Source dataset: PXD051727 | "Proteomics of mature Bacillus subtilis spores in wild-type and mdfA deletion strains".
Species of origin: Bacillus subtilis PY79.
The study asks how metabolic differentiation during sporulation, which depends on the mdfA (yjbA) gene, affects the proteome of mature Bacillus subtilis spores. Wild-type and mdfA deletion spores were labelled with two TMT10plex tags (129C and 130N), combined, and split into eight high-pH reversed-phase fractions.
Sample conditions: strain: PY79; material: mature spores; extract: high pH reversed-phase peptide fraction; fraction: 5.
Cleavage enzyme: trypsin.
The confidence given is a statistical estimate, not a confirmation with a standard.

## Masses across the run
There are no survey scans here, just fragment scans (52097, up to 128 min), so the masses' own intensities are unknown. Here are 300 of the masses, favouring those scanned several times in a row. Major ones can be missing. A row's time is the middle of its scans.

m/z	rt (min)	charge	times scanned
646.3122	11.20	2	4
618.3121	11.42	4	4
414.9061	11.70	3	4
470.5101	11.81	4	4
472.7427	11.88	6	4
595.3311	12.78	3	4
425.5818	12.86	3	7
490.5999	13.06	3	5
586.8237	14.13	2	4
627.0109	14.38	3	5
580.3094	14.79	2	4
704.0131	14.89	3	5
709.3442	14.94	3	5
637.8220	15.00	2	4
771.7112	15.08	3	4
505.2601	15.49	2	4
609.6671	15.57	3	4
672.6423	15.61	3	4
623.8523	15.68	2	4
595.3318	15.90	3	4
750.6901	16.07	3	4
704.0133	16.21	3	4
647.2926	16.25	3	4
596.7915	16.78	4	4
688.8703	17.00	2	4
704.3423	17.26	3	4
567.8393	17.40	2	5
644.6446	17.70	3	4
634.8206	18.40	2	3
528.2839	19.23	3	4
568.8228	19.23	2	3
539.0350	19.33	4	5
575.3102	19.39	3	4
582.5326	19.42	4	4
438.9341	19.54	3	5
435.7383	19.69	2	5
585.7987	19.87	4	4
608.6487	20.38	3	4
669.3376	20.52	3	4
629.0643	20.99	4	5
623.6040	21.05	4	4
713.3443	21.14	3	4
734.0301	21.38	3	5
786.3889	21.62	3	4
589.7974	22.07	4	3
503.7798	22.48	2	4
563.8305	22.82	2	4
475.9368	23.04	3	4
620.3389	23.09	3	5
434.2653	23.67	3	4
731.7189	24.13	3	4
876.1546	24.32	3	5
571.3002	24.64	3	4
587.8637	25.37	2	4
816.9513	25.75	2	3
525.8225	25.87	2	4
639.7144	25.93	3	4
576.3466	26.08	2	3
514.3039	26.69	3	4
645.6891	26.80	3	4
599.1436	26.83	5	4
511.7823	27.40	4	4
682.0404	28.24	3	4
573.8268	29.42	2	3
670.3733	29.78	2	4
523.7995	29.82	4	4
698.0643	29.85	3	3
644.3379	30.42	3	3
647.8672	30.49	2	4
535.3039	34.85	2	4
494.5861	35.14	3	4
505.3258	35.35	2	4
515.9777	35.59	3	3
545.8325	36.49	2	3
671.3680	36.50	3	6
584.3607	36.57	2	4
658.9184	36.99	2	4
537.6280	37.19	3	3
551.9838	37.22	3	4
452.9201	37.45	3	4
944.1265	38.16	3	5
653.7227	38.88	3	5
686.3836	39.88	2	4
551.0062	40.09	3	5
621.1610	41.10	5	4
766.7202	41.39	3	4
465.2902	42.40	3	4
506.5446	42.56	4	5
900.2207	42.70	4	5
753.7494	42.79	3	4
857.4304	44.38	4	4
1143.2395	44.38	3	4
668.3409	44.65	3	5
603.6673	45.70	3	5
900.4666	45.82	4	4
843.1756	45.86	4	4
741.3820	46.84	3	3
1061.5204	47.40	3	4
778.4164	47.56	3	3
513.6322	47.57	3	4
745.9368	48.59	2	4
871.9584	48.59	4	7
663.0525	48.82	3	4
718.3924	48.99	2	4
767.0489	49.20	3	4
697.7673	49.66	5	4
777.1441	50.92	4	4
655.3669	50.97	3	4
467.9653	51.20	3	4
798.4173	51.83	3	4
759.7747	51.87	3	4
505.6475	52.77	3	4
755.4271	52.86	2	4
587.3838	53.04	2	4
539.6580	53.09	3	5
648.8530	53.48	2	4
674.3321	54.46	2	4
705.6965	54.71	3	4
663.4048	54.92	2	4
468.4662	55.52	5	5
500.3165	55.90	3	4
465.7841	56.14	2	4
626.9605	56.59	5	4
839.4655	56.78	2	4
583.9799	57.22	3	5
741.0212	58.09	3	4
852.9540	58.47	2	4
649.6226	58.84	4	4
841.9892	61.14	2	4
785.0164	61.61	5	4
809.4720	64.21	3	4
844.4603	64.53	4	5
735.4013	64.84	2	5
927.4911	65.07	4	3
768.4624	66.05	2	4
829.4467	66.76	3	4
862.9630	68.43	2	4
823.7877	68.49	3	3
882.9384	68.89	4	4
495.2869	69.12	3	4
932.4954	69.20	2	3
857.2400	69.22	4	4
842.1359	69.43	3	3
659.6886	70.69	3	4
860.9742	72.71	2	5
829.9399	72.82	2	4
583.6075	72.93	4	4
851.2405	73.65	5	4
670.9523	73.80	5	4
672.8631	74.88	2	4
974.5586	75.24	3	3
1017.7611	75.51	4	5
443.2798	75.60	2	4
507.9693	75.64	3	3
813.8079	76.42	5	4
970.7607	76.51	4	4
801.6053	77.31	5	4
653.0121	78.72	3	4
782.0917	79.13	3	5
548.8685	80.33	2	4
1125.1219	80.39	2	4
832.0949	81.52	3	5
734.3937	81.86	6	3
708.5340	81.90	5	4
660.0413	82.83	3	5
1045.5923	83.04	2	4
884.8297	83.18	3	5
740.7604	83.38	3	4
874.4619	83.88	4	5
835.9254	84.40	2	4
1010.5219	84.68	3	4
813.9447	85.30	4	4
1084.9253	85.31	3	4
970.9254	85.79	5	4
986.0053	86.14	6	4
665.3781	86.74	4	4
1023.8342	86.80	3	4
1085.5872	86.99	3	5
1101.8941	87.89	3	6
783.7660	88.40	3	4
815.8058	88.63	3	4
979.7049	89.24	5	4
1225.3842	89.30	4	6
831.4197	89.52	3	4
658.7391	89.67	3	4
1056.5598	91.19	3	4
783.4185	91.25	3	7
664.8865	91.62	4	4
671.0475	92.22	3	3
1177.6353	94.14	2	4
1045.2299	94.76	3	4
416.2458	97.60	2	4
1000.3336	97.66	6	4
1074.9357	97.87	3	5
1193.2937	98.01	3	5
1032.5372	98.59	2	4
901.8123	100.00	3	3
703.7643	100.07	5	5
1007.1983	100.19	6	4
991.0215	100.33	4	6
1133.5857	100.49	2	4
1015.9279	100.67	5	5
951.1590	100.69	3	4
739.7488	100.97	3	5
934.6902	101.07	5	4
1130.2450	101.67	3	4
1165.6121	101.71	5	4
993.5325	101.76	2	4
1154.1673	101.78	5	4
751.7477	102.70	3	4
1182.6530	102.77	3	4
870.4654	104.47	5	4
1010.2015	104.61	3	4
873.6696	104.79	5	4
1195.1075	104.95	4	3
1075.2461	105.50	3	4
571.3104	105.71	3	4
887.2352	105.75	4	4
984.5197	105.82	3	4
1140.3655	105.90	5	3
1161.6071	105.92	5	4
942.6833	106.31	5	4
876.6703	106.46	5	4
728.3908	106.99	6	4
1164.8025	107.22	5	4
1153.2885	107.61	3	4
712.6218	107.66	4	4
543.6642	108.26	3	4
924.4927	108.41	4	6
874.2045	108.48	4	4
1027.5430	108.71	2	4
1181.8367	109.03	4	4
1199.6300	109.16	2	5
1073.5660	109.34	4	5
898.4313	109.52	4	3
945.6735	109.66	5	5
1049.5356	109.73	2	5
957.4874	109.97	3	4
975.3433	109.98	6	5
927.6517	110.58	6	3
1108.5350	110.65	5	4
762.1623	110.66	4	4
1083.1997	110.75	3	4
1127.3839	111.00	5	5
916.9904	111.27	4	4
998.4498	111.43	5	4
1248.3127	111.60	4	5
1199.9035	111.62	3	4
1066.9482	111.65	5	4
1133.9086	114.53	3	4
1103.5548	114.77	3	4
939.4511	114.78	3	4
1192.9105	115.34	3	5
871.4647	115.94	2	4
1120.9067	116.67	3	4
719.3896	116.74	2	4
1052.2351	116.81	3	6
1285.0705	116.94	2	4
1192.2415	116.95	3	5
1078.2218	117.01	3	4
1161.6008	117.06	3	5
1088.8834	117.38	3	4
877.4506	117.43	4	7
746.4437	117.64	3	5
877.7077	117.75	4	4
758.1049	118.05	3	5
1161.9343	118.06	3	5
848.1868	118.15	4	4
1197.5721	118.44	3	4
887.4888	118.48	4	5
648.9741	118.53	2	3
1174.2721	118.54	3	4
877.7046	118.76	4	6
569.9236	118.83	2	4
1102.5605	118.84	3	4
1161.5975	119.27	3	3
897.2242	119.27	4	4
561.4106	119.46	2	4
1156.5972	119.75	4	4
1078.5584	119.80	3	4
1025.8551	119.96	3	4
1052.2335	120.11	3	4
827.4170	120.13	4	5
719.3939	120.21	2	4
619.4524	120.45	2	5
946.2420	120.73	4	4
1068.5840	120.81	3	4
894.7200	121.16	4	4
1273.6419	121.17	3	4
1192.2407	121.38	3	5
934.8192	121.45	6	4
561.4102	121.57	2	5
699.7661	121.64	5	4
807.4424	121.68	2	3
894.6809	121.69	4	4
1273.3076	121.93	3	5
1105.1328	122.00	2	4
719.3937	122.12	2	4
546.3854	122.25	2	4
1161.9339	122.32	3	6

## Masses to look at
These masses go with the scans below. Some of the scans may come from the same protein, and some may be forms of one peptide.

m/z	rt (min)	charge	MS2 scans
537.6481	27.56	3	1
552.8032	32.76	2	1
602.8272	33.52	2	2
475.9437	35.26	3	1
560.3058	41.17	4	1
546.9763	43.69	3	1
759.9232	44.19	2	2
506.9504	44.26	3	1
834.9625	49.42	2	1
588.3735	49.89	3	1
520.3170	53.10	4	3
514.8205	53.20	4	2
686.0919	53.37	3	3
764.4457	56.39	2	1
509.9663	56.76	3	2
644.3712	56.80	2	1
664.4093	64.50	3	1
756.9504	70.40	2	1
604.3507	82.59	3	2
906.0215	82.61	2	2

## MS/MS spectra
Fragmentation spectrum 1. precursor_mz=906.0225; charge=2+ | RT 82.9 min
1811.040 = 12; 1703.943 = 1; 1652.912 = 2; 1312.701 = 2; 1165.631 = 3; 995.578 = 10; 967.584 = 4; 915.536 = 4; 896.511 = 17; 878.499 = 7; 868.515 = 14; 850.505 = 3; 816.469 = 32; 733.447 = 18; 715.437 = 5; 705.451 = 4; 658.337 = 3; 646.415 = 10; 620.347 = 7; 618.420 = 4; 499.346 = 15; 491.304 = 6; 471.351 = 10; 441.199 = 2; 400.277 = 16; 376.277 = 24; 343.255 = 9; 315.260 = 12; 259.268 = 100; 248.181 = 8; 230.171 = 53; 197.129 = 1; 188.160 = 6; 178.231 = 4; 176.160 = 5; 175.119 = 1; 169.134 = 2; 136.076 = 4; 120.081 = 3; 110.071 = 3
Best match: [+229.1629]-IGVFSYVPVEN[+0.9840]K[+229.1629]
Conf.: almost certain
Identified fragments: 376.28 y1, 491.30 y2, 620.35 y3, 816.47 y5, 915.54 y6, 1165.63 y8, 1312.70 y9, 343.26 b1, 400.28 b2, 499.35 b3, 646.42 b4, 733.45 b5, 896.51 b6, 995.58 b7, 715.44 b5-H2O, 878.50 b6-H2O, 315.26 a1, 471.35 a3, 618.42 a4, 705.45 a5, 868.52 a6, 967.58 a7, 1811.04 precursor, 169.13 int VP-CO, 197.13 int VP, 441.20 int PVEN[+0.9840], 120.08 immonium F, 136.08 immonium Y, 230.17 cleaved tag

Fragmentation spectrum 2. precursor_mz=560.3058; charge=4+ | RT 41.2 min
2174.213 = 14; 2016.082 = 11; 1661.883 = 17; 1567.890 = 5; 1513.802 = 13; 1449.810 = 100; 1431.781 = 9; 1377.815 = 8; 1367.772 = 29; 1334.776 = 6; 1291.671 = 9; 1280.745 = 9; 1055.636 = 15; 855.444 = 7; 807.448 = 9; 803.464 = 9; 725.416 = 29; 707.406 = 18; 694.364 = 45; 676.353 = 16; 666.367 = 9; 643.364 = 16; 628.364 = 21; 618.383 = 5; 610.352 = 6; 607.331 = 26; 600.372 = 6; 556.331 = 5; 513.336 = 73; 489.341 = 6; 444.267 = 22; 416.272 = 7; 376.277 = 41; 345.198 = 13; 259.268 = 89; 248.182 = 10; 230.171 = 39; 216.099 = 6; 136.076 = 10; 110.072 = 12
Best match: [+229.1629]-DVYSISM[+15.9949]K[+229.1629]DPDHK[+229.1629]
Conf.: almost certain
Identified fragments: 376.28 y1, 513.34 y2, 628.36 y3, 725.42 y4, 1431.78 y8, 345.20 b1, 444.27 b2, 607.33 b3, 694.36 b4, 807.45 b5, 1513.80 b9, 610.35 y3-H2O, 707.41 y4-H2O, 1280.75 y7-CH4SO, 1367.77 y8-CH4SO, 1567.89 y10-CH4SO, 676.35 b4-H2O, 1334.78 b8-CH4SO, 1449.81 b9-CH4SO, 1661.88 b11-CH4SO, 416.27 a2, 666.37 a4, 110.07 immonium H, 136.08 immonium Y, 230.17 cleaved tag

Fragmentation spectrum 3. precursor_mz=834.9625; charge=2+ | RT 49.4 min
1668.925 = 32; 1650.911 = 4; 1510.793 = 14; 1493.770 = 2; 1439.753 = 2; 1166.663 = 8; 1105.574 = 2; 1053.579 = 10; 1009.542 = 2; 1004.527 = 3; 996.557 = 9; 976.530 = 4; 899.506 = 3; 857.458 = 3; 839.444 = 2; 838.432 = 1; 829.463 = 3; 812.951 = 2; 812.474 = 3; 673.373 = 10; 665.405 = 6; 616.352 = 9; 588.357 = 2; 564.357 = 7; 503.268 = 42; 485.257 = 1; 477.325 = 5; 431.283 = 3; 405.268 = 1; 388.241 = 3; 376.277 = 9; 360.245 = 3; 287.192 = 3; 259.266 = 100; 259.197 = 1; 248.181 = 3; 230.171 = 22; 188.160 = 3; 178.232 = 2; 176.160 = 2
Best match: [+229.1629]-GTDLGPSFTSTK[+229.1629]
Conf.: almost certain
Identified fragments: 376.28 y1, 477.33 y2, 564.36 y3, 665.41 y4, 812.47 y5, 899.51 y6, 996.56 y7, 1053.58 y8, 1166.66 y9, 287.19 b1, 388.24 b2, 503.27 b3, 616.35 b4, 673.37 b5, 857.46 b7, 1004.53 b8, 1105.57 b9, 485.26 b3-H2O, 839.44 b7-H2O, 259.20 a1, 360.25 a2, 588.36 a4, 829.46 a7, 976.53 a8, 1668.93 precursor, 230.17 cleaved tag

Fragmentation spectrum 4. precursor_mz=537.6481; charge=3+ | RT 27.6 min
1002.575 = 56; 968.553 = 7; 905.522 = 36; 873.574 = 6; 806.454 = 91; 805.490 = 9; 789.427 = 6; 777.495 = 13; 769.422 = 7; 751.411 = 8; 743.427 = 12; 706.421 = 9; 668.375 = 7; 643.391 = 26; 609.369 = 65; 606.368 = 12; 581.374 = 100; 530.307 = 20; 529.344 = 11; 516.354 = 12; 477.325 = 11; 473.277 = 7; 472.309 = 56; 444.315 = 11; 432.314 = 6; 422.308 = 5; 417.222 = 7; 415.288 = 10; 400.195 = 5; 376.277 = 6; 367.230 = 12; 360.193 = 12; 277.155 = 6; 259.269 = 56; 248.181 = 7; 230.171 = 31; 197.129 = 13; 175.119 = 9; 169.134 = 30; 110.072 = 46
Best match: K[+229.1629]GGHPVYLIQNR
Conf.: highly likely
Lower-ranked matches: [+229.1629]-KGGHPVYLIQNR [less likely]
Localization is not certain.
Identified fragments (best match): 175.12 y1, 417.22 y3, 530.31 y4, 643.39 y5, 806.45 y6, 905.52 y7, 1002.58 y8, 415.29 b2, 472.31 b3, 609.37 b4, 706.42 b5, 805.49 b6, 968.55 b7, 400.20 y3-NH3, 789.43 y6-NH3, 444.32 a3, 581.37 a4, 777.50 a6, 169.13 int PV-CO, 197.13 int PV, 277.16 int YL, 360.19 int PVY, 473.28 int PVYL, 110.07 immonium H, 230.17 cleaved tag

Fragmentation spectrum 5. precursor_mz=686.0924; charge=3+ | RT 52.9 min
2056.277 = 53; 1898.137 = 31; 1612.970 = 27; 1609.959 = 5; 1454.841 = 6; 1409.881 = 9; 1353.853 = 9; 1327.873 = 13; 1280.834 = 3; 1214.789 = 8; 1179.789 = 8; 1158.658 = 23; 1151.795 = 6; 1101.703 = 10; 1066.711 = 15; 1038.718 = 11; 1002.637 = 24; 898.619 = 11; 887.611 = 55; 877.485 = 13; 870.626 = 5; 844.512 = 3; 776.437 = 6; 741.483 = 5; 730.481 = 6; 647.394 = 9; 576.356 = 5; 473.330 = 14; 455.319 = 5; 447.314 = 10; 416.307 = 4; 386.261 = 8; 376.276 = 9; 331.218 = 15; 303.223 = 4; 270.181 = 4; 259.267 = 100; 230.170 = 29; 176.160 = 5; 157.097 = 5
Best match: [+229.1629]-TIPK[+229.1629]PAITEAEAK[+229.1629]
Conf.: almost certain
Identified fragments: 376.28 y1, 447.31 y2, 576.36 y3, 647.39 y4, 776.44 y5, 877.49 y6, 1158.66 y9, 1612.97 y11, 331.22 b1, 898.62 b4, 1066.71 b6, 1179.79 b7, 1280.83 b8, 1409.88 b9, 1609.96 b11, 303.22 a1, 416.31 a2, 1151.80 a7, 2056.28 precursor, 230.17 cleaved tag

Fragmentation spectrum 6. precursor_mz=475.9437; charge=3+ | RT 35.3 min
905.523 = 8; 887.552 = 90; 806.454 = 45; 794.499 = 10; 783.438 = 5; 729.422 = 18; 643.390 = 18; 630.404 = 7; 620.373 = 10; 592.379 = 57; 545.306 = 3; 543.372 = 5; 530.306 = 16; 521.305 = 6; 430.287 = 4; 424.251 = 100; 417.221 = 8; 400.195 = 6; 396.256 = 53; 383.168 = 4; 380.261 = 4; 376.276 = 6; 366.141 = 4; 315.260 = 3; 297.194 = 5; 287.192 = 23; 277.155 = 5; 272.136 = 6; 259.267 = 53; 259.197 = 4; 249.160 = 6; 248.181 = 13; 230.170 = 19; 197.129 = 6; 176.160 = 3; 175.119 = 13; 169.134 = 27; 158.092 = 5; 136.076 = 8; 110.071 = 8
Compared with scan 4, the neutral mass is about 185.11 Da lighter. The peaks in common include scan 4's y1, y3, y4, y5, y6 and y7. Shifted by that mass: that scan's b3 to 287.19 (b1 here), b4 to 424.25 (b2 here), b5 to 521.31 (b3 here), b6 to 620.37 (b4 here), b7 to 783.44 (b5 here).
Best match: [+229.1629]-GHPVYLIQNR
Conf.: almost certain
Identified fragments: 175.12 y1, 417.22 y3, 530.31 y4, 643.39 y5, 806.45 y6, 905.52 y7, 287.19 b1, 424.25 b2, 521.31 b3, 620.37 b4, 783.44 b5, 158.09 y1-NH3, 272.14 y2-NH3, 400.20 y3-NH3, 259.20 a1, 396.26 a2, 592.38 a4, 169.13 int PV-CO, 197.13 int PV, 249.16 int YL-CO, 277.16 int YL, 110.07 immonium H, 136.08 immonium Y, 230.17 cleaved tag

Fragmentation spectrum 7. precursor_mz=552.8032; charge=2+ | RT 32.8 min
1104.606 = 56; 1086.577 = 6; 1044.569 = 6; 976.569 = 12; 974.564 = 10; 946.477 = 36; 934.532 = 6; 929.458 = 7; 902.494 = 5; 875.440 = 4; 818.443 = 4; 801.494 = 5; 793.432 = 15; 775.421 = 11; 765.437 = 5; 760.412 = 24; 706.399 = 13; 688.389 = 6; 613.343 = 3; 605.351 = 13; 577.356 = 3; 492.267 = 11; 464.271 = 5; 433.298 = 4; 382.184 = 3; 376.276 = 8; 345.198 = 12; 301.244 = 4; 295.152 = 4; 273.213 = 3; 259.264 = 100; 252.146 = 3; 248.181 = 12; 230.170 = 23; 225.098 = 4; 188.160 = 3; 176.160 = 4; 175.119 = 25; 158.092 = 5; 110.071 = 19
Best match: [+229.1629]-DFLTSHR
Conf.: almost certain
Identified fragments: 175.12 y1, 613.34 y5, 760.41 y6, 345.20 b1, 492.27 b2, 605.35 b3, 706.40 b4, 793.43 b5, 158.09 y1-NH3, 295.15 y2-NH3, 382.18 y3-NH3, 688.39 b4-H2O, 775.42 b5-H2O, 464.27 a2, 577.36 a3, 765.44 a5, 1104.61 precursor, 110.07 immonium H, 230.17 cleaved tag

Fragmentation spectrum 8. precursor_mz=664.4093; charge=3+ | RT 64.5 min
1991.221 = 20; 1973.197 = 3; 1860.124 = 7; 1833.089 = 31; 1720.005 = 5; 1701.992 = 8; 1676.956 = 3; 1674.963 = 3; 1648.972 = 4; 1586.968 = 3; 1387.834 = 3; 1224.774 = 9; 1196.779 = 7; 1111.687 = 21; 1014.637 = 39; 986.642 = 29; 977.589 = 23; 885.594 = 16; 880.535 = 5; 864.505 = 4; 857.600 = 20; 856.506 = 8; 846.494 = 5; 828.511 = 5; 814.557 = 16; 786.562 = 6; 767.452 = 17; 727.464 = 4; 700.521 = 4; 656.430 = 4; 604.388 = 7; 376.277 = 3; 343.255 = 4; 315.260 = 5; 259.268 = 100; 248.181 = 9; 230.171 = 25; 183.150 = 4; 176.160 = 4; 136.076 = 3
Best match: [+229.1629]-LK[+229.1629]NAEPIYK[+229.1629]DL
Conf.: almost certain
Identified fragments: 604.39 y3, 767.45 y4, 880.54 y5, 977.59 y6, 1648.97 y10, 343.26 b1, 814.56 b3, 885.59 b4, 1014.64 b5, 1111.69 b6, 1224.77 b7, 1387.83 b8, 1860.12 b10, 315.26 a1, 786.56 a3, 857.60 a4, 986.64 a5, 1196.78 a7, 1991.22 precursor, 846.49 int PIYK[+229.1629]D, 136.08 immonium Y, 230.17 cleaved tag

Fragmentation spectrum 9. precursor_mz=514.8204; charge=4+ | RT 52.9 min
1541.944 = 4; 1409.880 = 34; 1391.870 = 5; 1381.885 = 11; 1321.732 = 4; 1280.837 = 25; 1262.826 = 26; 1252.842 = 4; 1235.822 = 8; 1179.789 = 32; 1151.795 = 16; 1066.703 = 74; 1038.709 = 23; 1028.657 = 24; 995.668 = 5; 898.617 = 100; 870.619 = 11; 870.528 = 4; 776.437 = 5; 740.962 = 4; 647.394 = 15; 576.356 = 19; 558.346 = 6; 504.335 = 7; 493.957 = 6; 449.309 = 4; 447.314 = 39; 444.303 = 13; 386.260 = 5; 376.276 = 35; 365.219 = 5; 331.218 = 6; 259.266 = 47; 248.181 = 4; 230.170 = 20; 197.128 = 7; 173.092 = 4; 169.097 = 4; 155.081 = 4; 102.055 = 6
The same neutral mass as scan 5, in a different charge state and at about the same time. Shared peaks include scan 5's b7, b8, b9, y1, y2, y3, y4 and y5.
Best match: [+229.1629]-TIPK[+229.1629]PAITEAEAK[+229.1629]
Conf.: almost certain
Identified fragments: 376.28 y1, 447.31 y2, 576.36 y3, 647.39 y4, 776.44 y5, 331.22 b1, 444.30 b2, 898.62 b4, 995.67 b5, 1066.70 b6, 1179.79 b7, 1280.84 b8, 1409.88 b9, 740.96 b10++, 558.35 y3-H2O, 1262.83 b8-H2O, 1391.87 b9-H2O, 870.62 a4, 1038.71 a6, 1151.80 a7, 1252.84 a8, 1381.89 a9, 169.10 int PA, 102.06 immonium E, 230.17 cleaved tag

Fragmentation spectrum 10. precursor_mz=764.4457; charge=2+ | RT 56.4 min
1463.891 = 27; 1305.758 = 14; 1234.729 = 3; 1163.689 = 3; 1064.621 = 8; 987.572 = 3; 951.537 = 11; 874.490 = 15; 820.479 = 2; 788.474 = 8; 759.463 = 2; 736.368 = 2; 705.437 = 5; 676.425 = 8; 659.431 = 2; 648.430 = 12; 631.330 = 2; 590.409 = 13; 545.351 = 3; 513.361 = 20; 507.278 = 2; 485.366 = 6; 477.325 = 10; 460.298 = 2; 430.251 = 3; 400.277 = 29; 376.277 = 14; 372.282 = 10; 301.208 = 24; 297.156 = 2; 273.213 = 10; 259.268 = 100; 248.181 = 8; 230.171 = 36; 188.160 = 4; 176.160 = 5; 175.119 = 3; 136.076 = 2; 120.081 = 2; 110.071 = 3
Best match: [+229.1629]-AVIYM[+15.9949]DITK[+229.1629]
Conf.: almost certain
Identified fragments: 376.28 y1, 477.33 y2, 590.41 y3, 705.44 y4, 301.21 b1, 400.28 b2, 513.36 b3, 676.43 b4, 460.30 y2-NH3, 788.47 y5-CH4SO, 951.54 y6-CH4SO, 1064.62 y7-CH4SO, 1163.69 y8-CH4SO, 759.46 b5-CH4SO, 874.49 b6-CH4SO, 987.57 b7-CH4SO, 273.21 a1, 372.28 a2, 485.37 a3, 648.43 a4, 136.08 immonium Y, 230.17 cleaved tag

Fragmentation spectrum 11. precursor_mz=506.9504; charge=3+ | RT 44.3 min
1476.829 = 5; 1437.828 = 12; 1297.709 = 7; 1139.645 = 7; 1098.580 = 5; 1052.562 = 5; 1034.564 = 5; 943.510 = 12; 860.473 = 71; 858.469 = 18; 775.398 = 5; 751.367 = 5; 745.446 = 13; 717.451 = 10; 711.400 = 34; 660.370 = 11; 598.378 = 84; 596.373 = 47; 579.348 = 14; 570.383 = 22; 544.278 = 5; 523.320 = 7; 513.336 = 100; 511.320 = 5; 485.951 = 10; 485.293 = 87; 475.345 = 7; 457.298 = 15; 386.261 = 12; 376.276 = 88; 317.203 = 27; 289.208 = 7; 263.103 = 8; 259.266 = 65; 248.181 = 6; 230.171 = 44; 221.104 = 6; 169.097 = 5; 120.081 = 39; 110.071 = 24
Best match: [+229.1629]-YM[+15.9949]TQQFVK[+229.1629]
Conf.: highly likely
Identified fragments: 376.28 y1, 475.35 y2, 751.37 b4-H2O, 120.08 immonium F, 230.17 cleaved tag
Likely interfering peptide: [+229.1629]-SPALFDM[+15.9949]HK[+229.1629] (3+), giving 485.29 b3, 513.34 y2, 598.38 b4, 660.37 y3, 745.45 b5, 775.40 y4, 860.47 b6

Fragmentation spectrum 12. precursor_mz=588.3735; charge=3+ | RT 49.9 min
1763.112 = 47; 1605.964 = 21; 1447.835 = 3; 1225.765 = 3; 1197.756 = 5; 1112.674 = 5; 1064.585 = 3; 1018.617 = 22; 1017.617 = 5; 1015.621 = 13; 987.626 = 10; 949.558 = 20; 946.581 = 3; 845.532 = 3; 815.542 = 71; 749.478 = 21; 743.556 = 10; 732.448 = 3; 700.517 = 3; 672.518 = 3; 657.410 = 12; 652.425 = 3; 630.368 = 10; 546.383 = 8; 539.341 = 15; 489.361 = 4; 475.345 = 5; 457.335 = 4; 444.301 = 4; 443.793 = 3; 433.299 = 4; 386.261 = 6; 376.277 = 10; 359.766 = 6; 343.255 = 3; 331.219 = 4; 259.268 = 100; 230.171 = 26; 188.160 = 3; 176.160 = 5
Against scan 8, this peptide measures about 228.11 Da lighter. Shared peaks include that scan's b1. Shifted by that mass: scan 8's y3 to 376.28 (y1 here), y4 to 539.34 (y2 here), y5 to 652.43 (y3 here), y6 to 749.48 (y4 here).
Best match: [+229.1629]-LK[+229.1629]NAEPIYK[+229.1629]
Conf.: almost certain
Identified fragments: 376.28 y1, 539.34 y2, 652.43 y3, 749.48 y4, 949.56 y6, 343.26 b1, 700.52 b2, 732.45 y4-NH3, 672.52 a2, 1763.11 precursor, 230.17 cleaved tag

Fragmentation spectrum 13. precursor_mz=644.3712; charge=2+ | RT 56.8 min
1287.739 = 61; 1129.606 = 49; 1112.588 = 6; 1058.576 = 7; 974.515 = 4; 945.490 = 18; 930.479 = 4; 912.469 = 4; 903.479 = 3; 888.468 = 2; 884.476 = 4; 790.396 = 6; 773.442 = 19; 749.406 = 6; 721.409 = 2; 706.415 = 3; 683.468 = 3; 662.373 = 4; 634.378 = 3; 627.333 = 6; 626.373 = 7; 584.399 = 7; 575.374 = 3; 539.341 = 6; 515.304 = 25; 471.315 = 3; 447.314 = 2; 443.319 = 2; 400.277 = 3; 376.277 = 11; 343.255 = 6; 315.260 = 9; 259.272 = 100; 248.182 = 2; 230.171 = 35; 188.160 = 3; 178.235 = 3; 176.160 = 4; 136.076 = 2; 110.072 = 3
Best match: [+229.1629]-IGDFSYK[+229.1629]
Conf.: almost certain
Identified fragments: 376.28 y1, 539.34 y2, 626.37 y3, 773.44 y4, 888.47 y5, 945.49 y6, 343.26 b1, 400.28 b2, 515.30 b3, 662.37 b4, 749.41 b5, 912.47 b6, 315.26 a1, 634.38 a4, 721.41 a5, 884.48 a6, 1287.74 precursor, 136.08 immonium Y, 230.17 cleaved tag

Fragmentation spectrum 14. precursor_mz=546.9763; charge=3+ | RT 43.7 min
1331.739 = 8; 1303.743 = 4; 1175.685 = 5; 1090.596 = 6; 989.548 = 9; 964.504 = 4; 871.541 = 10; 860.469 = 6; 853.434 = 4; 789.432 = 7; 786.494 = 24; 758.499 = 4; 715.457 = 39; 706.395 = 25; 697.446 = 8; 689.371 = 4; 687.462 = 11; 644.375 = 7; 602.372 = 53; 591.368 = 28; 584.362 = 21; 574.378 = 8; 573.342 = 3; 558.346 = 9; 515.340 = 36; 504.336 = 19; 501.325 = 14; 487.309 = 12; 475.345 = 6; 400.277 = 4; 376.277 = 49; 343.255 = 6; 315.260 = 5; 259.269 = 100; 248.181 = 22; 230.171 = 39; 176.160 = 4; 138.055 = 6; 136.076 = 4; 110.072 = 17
Best match: [+229.1629]-IGTTLAM[+15.9949]N[+0.9840]SQK[+229.1629]
Conf.: highly likely
Identified fragments: 376.28 y1, 504.34 y2, 591.37 y3, 706.40 y4, 853.43 y5, 343.26 b1, 400.28 b2, 501.33 b3, 602.37 b4, 715.46 b5, 786.49 b6, 487.31 y2-NH3, 689.37 y4-NH3, 789.43 y5-CH4SO, 860.47 y6-CH4SO, 584.36 b4-H2O, 697.45 b5-H2O, 315.26 a1, 574.38 a4, 687.46 a5, 758.50 a6, 230.17 cleaved tag

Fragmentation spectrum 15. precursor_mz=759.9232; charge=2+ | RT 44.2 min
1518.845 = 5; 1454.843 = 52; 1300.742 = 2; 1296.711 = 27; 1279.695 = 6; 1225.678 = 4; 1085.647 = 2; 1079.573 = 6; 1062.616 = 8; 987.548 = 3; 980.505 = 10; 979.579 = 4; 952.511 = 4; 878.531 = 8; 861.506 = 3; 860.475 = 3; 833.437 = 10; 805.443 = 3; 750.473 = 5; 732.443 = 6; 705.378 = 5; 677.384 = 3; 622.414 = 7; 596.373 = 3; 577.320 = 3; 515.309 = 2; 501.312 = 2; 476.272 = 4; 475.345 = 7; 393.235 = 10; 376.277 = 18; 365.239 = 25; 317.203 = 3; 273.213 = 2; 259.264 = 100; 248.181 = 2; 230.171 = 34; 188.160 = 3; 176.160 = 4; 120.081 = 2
Best match: [+229.1629]-YM[+15.9949]TQQFVK[+229.1629]
Conf.: almost certain
Identified fragments: 376.28 y1, 475.35 y2, 622.41 y3, 750.47 y4, 878.53 y5, 979.58 y6, 393.24 b1, 861.51 y5-NH3, 1062.62 y7-CH4SO, 476.27 b2-CH4SO, 577.32 b3-CH4SO, 705.38 b4-CH4SO, 833.44 b5-CH4SO, 980.51 b6-CH4SO, 1079.57 b7-CH4SO, 365.24 a1, 1518.85 precursor, 120.08 immonium F, 230.17 cleaved tag

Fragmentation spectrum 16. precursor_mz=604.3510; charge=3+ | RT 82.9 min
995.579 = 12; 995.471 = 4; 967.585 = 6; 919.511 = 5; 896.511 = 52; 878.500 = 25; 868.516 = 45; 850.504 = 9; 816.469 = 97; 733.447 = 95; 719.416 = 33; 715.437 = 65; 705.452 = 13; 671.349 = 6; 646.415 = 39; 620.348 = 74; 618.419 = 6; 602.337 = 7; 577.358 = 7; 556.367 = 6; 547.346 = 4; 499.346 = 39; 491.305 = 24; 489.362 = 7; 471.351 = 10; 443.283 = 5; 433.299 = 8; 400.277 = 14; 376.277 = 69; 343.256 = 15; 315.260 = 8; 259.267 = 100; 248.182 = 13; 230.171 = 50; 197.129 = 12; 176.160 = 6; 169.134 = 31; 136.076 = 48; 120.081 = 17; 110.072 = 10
Same neutral mass as scan 1, at another charge and at about the same time. The peaks in common include that scan's b4, b5, b6, b7, y1, y2, y3 and y5.
Best match: [+229.1629]-IGVFSYVPVEN[+0.9840]K[+229.1629]
Conf.: almost certain
Identified fragments: 376.28 y1, 491.31 y2, 620.35 y3, 719.42 y4, 816.47 y5, 343.26 b1, 400.28 b2, 499.35 b3, 646.42 b4, 733.45 b5, 896.51 b6, 995.58 b7, 602.34 y3-H2O, 715.44 b5-H2O, 878.50 b6-H2O, 315.26 a1, 471.35 a3, 618.42 a4, 705.45 a5, 868.52 a6, 967.59 a7, 169.13 int VP-CO, 197.13 int VP, 120.08 immonium F, 136.08 immonium Y, 230.17 cleaved tag

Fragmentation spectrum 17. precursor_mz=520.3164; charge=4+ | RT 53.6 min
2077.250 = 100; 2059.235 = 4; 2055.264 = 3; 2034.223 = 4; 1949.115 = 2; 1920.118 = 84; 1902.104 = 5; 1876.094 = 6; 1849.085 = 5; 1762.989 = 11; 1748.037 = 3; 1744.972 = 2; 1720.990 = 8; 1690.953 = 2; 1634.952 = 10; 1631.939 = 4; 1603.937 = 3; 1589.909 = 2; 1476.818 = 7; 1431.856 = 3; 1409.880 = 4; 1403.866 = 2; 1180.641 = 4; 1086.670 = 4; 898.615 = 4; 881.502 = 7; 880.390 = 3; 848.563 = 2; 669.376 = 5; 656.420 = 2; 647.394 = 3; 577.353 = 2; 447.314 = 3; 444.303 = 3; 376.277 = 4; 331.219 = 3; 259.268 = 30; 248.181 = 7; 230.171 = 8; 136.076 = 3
Best match: [+229.1629]-TIPK[+229.1629]PAITEAEAK[+229.1629] with a sodium ion in place of a proton (+21.982 Da) (unlocalised)
Conf.: about even
Identified fragments: 376.28 y1, 447.31 y2, 647.39 y4, 1180.64 y9, 1634.95 y11, 1748.04 y12, 331.22 b1, 444.30 b2, 898.62 b4, 1431.86 b9, 1631.94 b11, 1403.87 a9, 1603.94 a11, 230.17 cleaved tag

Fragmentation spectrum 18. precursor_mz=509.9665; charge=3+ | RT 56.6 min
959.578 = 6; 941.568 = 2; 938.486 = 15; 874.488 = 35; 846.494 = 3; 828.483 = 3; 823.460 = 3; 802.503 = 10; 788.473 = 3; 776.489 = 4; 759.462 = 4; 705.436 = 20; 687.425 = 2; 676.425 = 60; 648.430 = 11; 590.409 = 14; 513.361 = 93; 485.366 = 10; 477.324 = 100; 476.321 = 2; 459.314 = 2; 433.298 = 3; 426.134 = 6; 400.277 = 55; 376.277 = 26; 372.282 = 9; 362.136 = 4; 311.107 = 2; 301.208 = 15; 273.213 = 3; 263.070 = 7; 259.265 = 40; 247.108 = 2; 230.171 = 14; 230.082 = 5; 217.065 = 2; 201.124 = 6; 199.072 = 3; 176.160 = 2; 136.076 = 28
Same neutral mass as scan 10, at another charge and at about the same time. The peaks in common include scan 10's b1, b2, b3, b4, y1, y2, y3 and y4.
Best match: [+229.1629]-AVIYM[+15.9949]DITK[+229.1629]
Conf.: almost certain
Identified fragments: 376.28 y1, 477.32 y2, 590.41 y3, 705.44 y4, 301.21 b1, 400.28 b2, 513.36 b3, 676.43 b4, 823.46 b5, 938.49 b6, 459.31 y2-H2O, 687.43 y4-H2O, 788.47 y5-CH4SO, 759.46 b5-CH4SO, 874.49 b6-CH4SO, 273.21 a1, 372.28 a2, 485.37 a3, 648.43 a4, 263.07 int M[+15.9949]D, 311.11 int YM[+15.9949], 426.13 int YM[+15.9949]D, 136.08 immonium Y, 230.17 cleaved tag

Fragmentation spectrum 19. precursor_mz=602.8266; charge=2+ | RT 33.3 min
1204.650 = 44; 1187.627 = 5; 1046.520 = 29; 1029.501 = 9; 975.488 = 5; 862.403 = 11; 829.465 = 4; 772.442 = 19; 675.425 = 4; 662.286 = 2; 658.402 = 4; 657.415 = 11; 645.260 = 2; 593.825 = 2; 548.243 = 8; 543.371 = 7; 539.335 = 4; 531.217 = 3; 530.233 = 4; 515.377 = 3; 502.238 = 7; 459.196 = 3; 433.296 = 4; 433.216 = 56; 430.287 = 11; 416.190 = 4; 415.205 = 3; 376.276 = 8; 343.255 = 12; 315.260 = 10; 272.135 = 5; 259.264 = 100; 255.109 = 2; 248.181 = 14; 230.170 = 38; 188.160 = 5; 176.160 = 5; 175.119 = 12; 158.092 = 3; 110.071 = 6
Best match: [+229.1629]-ISLNDGSNR
Conf.: almost certain
Identified fragments: 175.12 y1, 433.22 y4, 548.24 y5, 662.29 y6, 862.40 y8, 343.26 b1, 430.29 b2, 543.37 b3, 657.42 b4, 772.44 b5, 829.47 b6, 158.09 y1-NH3, 272.14 y2-NH3, 415.21 y4-H2O, 416.19 y4-NH3, 530.23 y5-H2O, 531.22 y5-NH3, 645.26 y6-NH3, 315.26 a1, 515.38 a3, 593.83 precursor-H2O++, 1204.65 precursor, 230.17 cleaved tag

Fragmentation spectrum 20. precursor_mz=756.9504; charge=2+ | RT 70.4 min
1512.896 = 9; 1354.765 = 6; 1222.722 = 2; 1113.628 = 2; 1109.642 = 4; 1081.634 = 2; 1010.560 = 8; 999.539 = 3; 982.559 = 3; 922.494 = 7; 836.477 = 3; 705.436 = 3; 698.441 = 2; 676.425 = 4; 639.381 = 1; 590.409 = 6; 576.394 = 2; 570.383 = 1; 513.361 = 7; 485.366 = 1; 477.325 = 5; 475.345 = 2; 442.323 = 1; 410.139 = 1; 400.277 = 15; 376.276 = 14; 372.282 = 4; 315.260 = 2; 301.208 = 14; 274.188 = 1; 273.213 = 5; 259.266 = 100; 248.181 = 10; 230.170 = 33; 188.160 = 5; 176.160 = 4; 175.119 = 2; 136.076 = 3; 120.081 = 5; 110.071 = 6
Best match: [+229.1629]-AVIYMDITK[+229.1629] with an M+1 precursor
Conf.: almost certain
Identified fragments: 376.28 y1, 477.33 y2, 590.41 y3, 705.44 y4, 836.48 y5, 999.54 y6, 301.21 b1, 400.28 b2, 513.36 b3, 676.43 b4, 922.49 b6, 273.21 a1, 372.28 a2, 485.37 a3, 410.14 int YMD, 136.08 immonium Y, 230.17 cleaved tag

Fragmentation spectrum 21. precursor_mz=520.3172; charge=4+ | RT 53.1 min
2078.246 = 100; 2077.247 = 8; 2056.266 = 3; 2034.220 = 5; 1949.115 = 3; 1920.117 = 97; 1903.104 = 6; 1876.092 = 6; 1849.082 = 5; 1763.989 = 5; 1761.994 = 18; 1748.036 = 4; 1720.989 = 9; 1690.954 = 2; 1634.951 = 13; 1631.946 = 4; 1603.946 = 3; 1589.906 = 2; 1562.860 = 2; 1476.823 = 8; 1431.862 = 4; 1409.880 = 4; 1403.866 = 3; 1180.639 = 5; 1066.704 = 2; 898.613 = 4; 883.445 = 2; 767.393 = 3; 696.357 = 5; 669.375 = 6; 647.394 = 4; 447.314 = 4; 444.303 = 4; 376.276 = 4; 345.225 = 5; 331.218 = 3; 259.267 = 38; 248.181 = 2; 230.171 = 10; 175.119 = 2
Best match: [+229.1629]-TIPK[+229.1629]PAITEAEAK[+229.1629] and a sodium ion in place of a proton (+21.982 Da), position not fixed by the fragments
Conf.: about even
Identified fragments: 376.28 y1, 447.31 y2, 647.39 y4, 1180.64 y9, 1634.95 y11, 1748.04 y12, 331.22 b1, 444.30 b2, 898.61 b4, 1066.70 b6, 1431.86 b9, 1631.95 b11, 1403.87 a9, 1603.95 a11, 2078.25 precursor, 230.17 cleaved tag

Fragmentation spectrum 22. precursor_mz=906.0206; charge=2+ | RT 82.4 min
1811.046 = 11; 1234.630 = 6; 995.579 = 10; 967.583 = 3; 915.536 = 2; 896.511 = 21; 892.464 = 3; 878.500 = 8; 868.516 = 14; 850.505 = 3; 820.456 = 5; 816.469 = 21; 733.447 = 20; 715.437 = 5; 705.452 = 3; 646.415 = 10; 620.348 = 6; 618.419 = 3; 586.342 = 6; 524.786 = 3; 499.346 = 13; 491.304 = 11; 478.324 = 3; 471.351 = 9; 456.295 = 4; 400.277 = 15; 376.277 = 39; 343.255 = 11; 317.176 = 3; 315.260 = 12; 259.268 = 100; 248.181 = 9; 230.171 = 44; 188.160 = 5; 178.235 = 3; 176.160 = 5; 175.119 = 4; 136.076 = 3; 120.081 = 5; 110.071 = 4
Same precursor as scan 1. Recurring here: that scan's b5, b6, b7, y1, y2, y3, y5 and y6.
Best match: [+229.1629]-IGVFSYVPVEN[+0.9840]K[+229.1629]
Conf.: almost certain
Identified fragments: 376.28 y1, 491.30 y2, 620.35 y3, 816.47 y5, 915.54 y6, 343.26 b1, 400.28 b2, 499.35 b3, 646.42 b4, 733.45 b5, 896.51 b6, 995.58 b7, 715.44 b5-H2O, 878.50 b6-H2O, 315.26 a1, 471.35 a3, 618.42 a4, 705.45 a5, 868.52 a6, 967.58 a7, 1811.05 precursor, 120.08 immonium F, 136.08 immonium Y, 230.17 cleaved tag

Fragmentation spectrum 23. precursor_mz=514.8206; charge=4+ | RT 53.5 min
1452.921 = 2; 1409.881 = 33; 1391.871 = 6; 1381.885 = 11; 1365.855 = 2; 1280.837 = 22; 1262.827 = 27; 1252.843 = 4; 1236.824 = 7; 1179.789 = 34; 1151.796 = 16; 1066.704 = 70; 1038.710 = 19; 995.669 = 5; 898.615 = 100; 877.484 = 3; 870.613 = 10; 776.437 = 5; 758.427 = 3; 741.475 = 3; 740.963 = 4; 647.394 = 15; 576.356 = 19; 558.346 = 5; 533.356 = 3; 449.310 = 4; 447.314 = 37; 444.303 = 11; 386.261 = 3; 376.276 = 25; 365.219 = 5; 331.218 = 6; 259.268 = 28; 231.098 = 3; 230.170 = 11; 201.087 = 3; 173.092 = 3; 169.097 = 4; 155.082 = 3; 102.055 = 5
The same precursor as scan 9. The peaks in common include scan 9's b8, b9, b10++, y1, y2, y3, y4 and y5.
Best match: [+229.1629]-TIPK[+229.1629]PAITEAEAK[+229.1629]
Conf.: almost certain
Identified fragments: 376.28 y1, 447.31 y2, 576.36 y3, 647.39 y4, 776.44 y5, 877.48 y6, 331.22 b1, 444.30 b2, 898.62 b4, 995.67 b5, 1066.70 b6, 1179.79 b7, 1280.84 b8, 1409.88 b9, 740.96 b10++, 558.35 y3-H2O, 758.43 y5-H2O, 1262.83 b8-H2O, 1391.87 b9-H2O, 1038.71 a6, 1151.80 a7, 1252.84 a8, 1381.89 a9, 169.10 int PA, 173.09 int EA-CO, 201.09 int EA, 231.10 int TE, 102.06 immonium E, 230.17 cleaved tag

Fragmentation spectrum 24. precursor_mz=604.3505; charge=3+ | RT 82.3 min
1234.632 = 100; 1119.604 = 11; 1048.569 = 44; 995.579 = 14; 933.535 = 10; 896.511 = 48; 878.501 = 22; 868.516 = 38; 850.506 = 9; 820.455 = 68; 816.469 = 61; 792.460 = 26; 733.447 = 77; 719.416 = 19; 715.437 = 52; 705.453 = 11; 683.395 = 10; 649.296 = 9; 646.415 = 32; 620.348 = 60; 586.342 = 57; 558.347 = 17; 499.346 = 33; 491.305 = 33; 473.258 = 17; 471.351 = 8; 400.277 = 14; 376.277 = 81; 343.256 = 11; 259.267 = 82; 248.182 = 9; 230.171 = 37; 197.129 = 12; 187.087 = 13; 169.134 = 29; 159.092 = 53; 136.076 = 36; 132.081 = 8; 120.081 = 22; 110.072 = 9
The same neutral mass as scan 1, in a different charge state. Recurring here: scan 1's b4, b5, b6, b7, y1, y2, y3 and y5.
Best match: [+229.1629]-IGVFSYVPVEN[+0.9840]K[+229.1629]
Conf.: almost certain
Identified fragments: 376.28 y1, 491.31 y2, 620.35 y3, 719.42 y4, 816.47 y5, 343.26 b1, 400.28 b2, 499.35 b3, 646.42 b4, 733.45 b5, 896.51 b6, 995.58 b7, 715.44 b5-H2O, 878.50 b6-H2O, 471.35 a3, 705.45 a5, 868.52 a6, 169.13 int VP-CO, 197.13 int VP, 120.08 immonium F, 136.08 immonium Y, 230.17 cleaved tag

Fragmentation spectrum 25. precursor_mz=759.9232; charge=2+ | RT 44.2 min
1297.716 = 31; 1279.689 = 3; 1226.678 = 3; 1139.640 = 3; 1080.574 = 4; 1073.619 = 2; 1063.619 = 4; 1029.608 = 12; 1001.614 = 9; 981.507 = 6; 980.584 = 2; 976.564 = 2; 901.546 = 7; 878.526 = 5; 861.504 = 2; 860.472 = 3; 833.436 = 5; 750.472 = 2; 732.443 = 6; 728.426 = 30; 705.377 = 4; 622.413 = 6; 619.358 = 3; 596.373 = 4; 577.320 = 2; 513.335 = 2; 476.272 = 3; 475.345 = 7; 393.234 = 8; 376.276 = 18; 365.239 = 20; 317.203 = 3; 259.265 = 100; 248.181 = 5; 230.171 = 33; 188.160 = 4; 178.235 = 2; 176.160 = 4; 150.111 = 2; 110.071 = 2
The same precursor as scan 15 and at about the same time. The peaks in common include scan 15's b1, y1, y2, y3, y4 and y5.
Best match: [+229.1629]-YM[+15.9949]TQQFVK[+229.1629]
Conf.: almost certain
Identified fragments: 376.28 y1, 475.35 y2, 622.41 y3, 750.47 y4, 878.53 y5, 393.23 b1, 861.50 y5-NH3, 476.27 b2-CH4SO, 577.32 b3-CH4SO, 705.38 b4-CH4SO, 833.44 b5-CH4SO, 365.24 a1, 230.17 cleaved tag

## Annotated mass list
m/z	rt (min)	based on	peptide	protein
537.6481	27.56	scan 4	K[+229.1629]GGHPVYLIQNR (site uncertain)	ypeB
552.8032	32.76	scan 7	[+229.1629]-DFLTSHR	ypeB
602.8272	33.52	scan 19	[+229.1629]-ISLNDGSNR	ypeB
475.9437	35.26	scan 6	[+229.1629]-GHPVYLIQNR	ypeB
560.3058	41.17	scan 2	[+229.1629]-DVYSISM[+15.9949]K[+229.1629]DPDHK[+229.1629]	ypeB
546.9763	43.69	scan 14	[+229.1629]-IGTTLAM[+15.9949]N[+0.9840]SQK[+229.1629]	ypeB
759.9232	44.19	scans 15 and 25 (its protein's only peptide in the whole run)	[+229.1629]-YM[+15.9949]TQQFVK[+229.1629]	yqzE (rests on one peptide)
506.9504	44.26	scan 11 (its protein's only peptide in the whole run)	[+229.1629]-YM[+15.9949]TQQFVK[+229.1629]	yqzE (rests on one peptide)
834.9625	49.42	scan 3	[+229.1629]-GTDLGPSFTSTK[+229.1629]	ypeB
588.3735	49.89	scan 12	[+229.1629]-LK[+229.1629]NAEPIYK[+229.1629]	ypeB
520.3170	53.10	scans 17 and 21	[+229.1629]-TIPK[+229.1629]PAITEAEAK[+229.1629] and a sodium ion in place of a proton (+21.982 Da), position not fixed by the fragments (only a guess)	ypeB, if the peptide is right
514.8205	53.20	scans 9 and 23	[+229.1629]-TIPK[+229.1629]PAITEAEAK[+229.1629]	ypeB
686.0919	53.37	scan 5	[+229.1629]-TIPK[+229.1629]PAITEAEAK[+229.1629]	ypeB
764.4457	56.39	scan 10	[+229.1629]-AVIYM[+15.9949]DITK[+229.1629]	ypeB
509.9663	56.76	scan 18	[+229.1629]-AVIYM[+15.9949]DITK[+229.1629]	ypeB
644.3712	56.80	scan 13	[+229.1629]-IGDFSYK[+229.1629]	ypeB
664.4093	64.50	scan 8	[+229.1629]-LK[+229.1629]NAEPIYK[+229.1629]DL	ypeB
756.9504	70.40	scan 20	[+229.1629]-AVIYMDITK[+229.1629] with an M+1 precursor	ypeB
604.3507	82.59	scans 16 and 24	[+229.1629]-IGVFSYVPVEN[+0.9840]K[+229.1629]	ypeB
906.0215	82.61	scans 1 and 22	[+229.1629]-IGVFSYVPVEN[+0.9840]K[+229.1629]	ypeB

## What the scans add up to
- Scans 1, 2, 3, 4, 5, 6, 7, 8, 9, 10, 12, 13, 14, 16, 18, 19, 20, 22, 23 and 24: 13 peptides of Sporulation protein YpeB (ypeB, P38490). These scans cover residues 57-67, 107-113, 195-206, 252-285, 292-300, 326-337, 363-369, 372-384 and 440-450 of its 450 residues. Scans 17 and 21 may belong here too.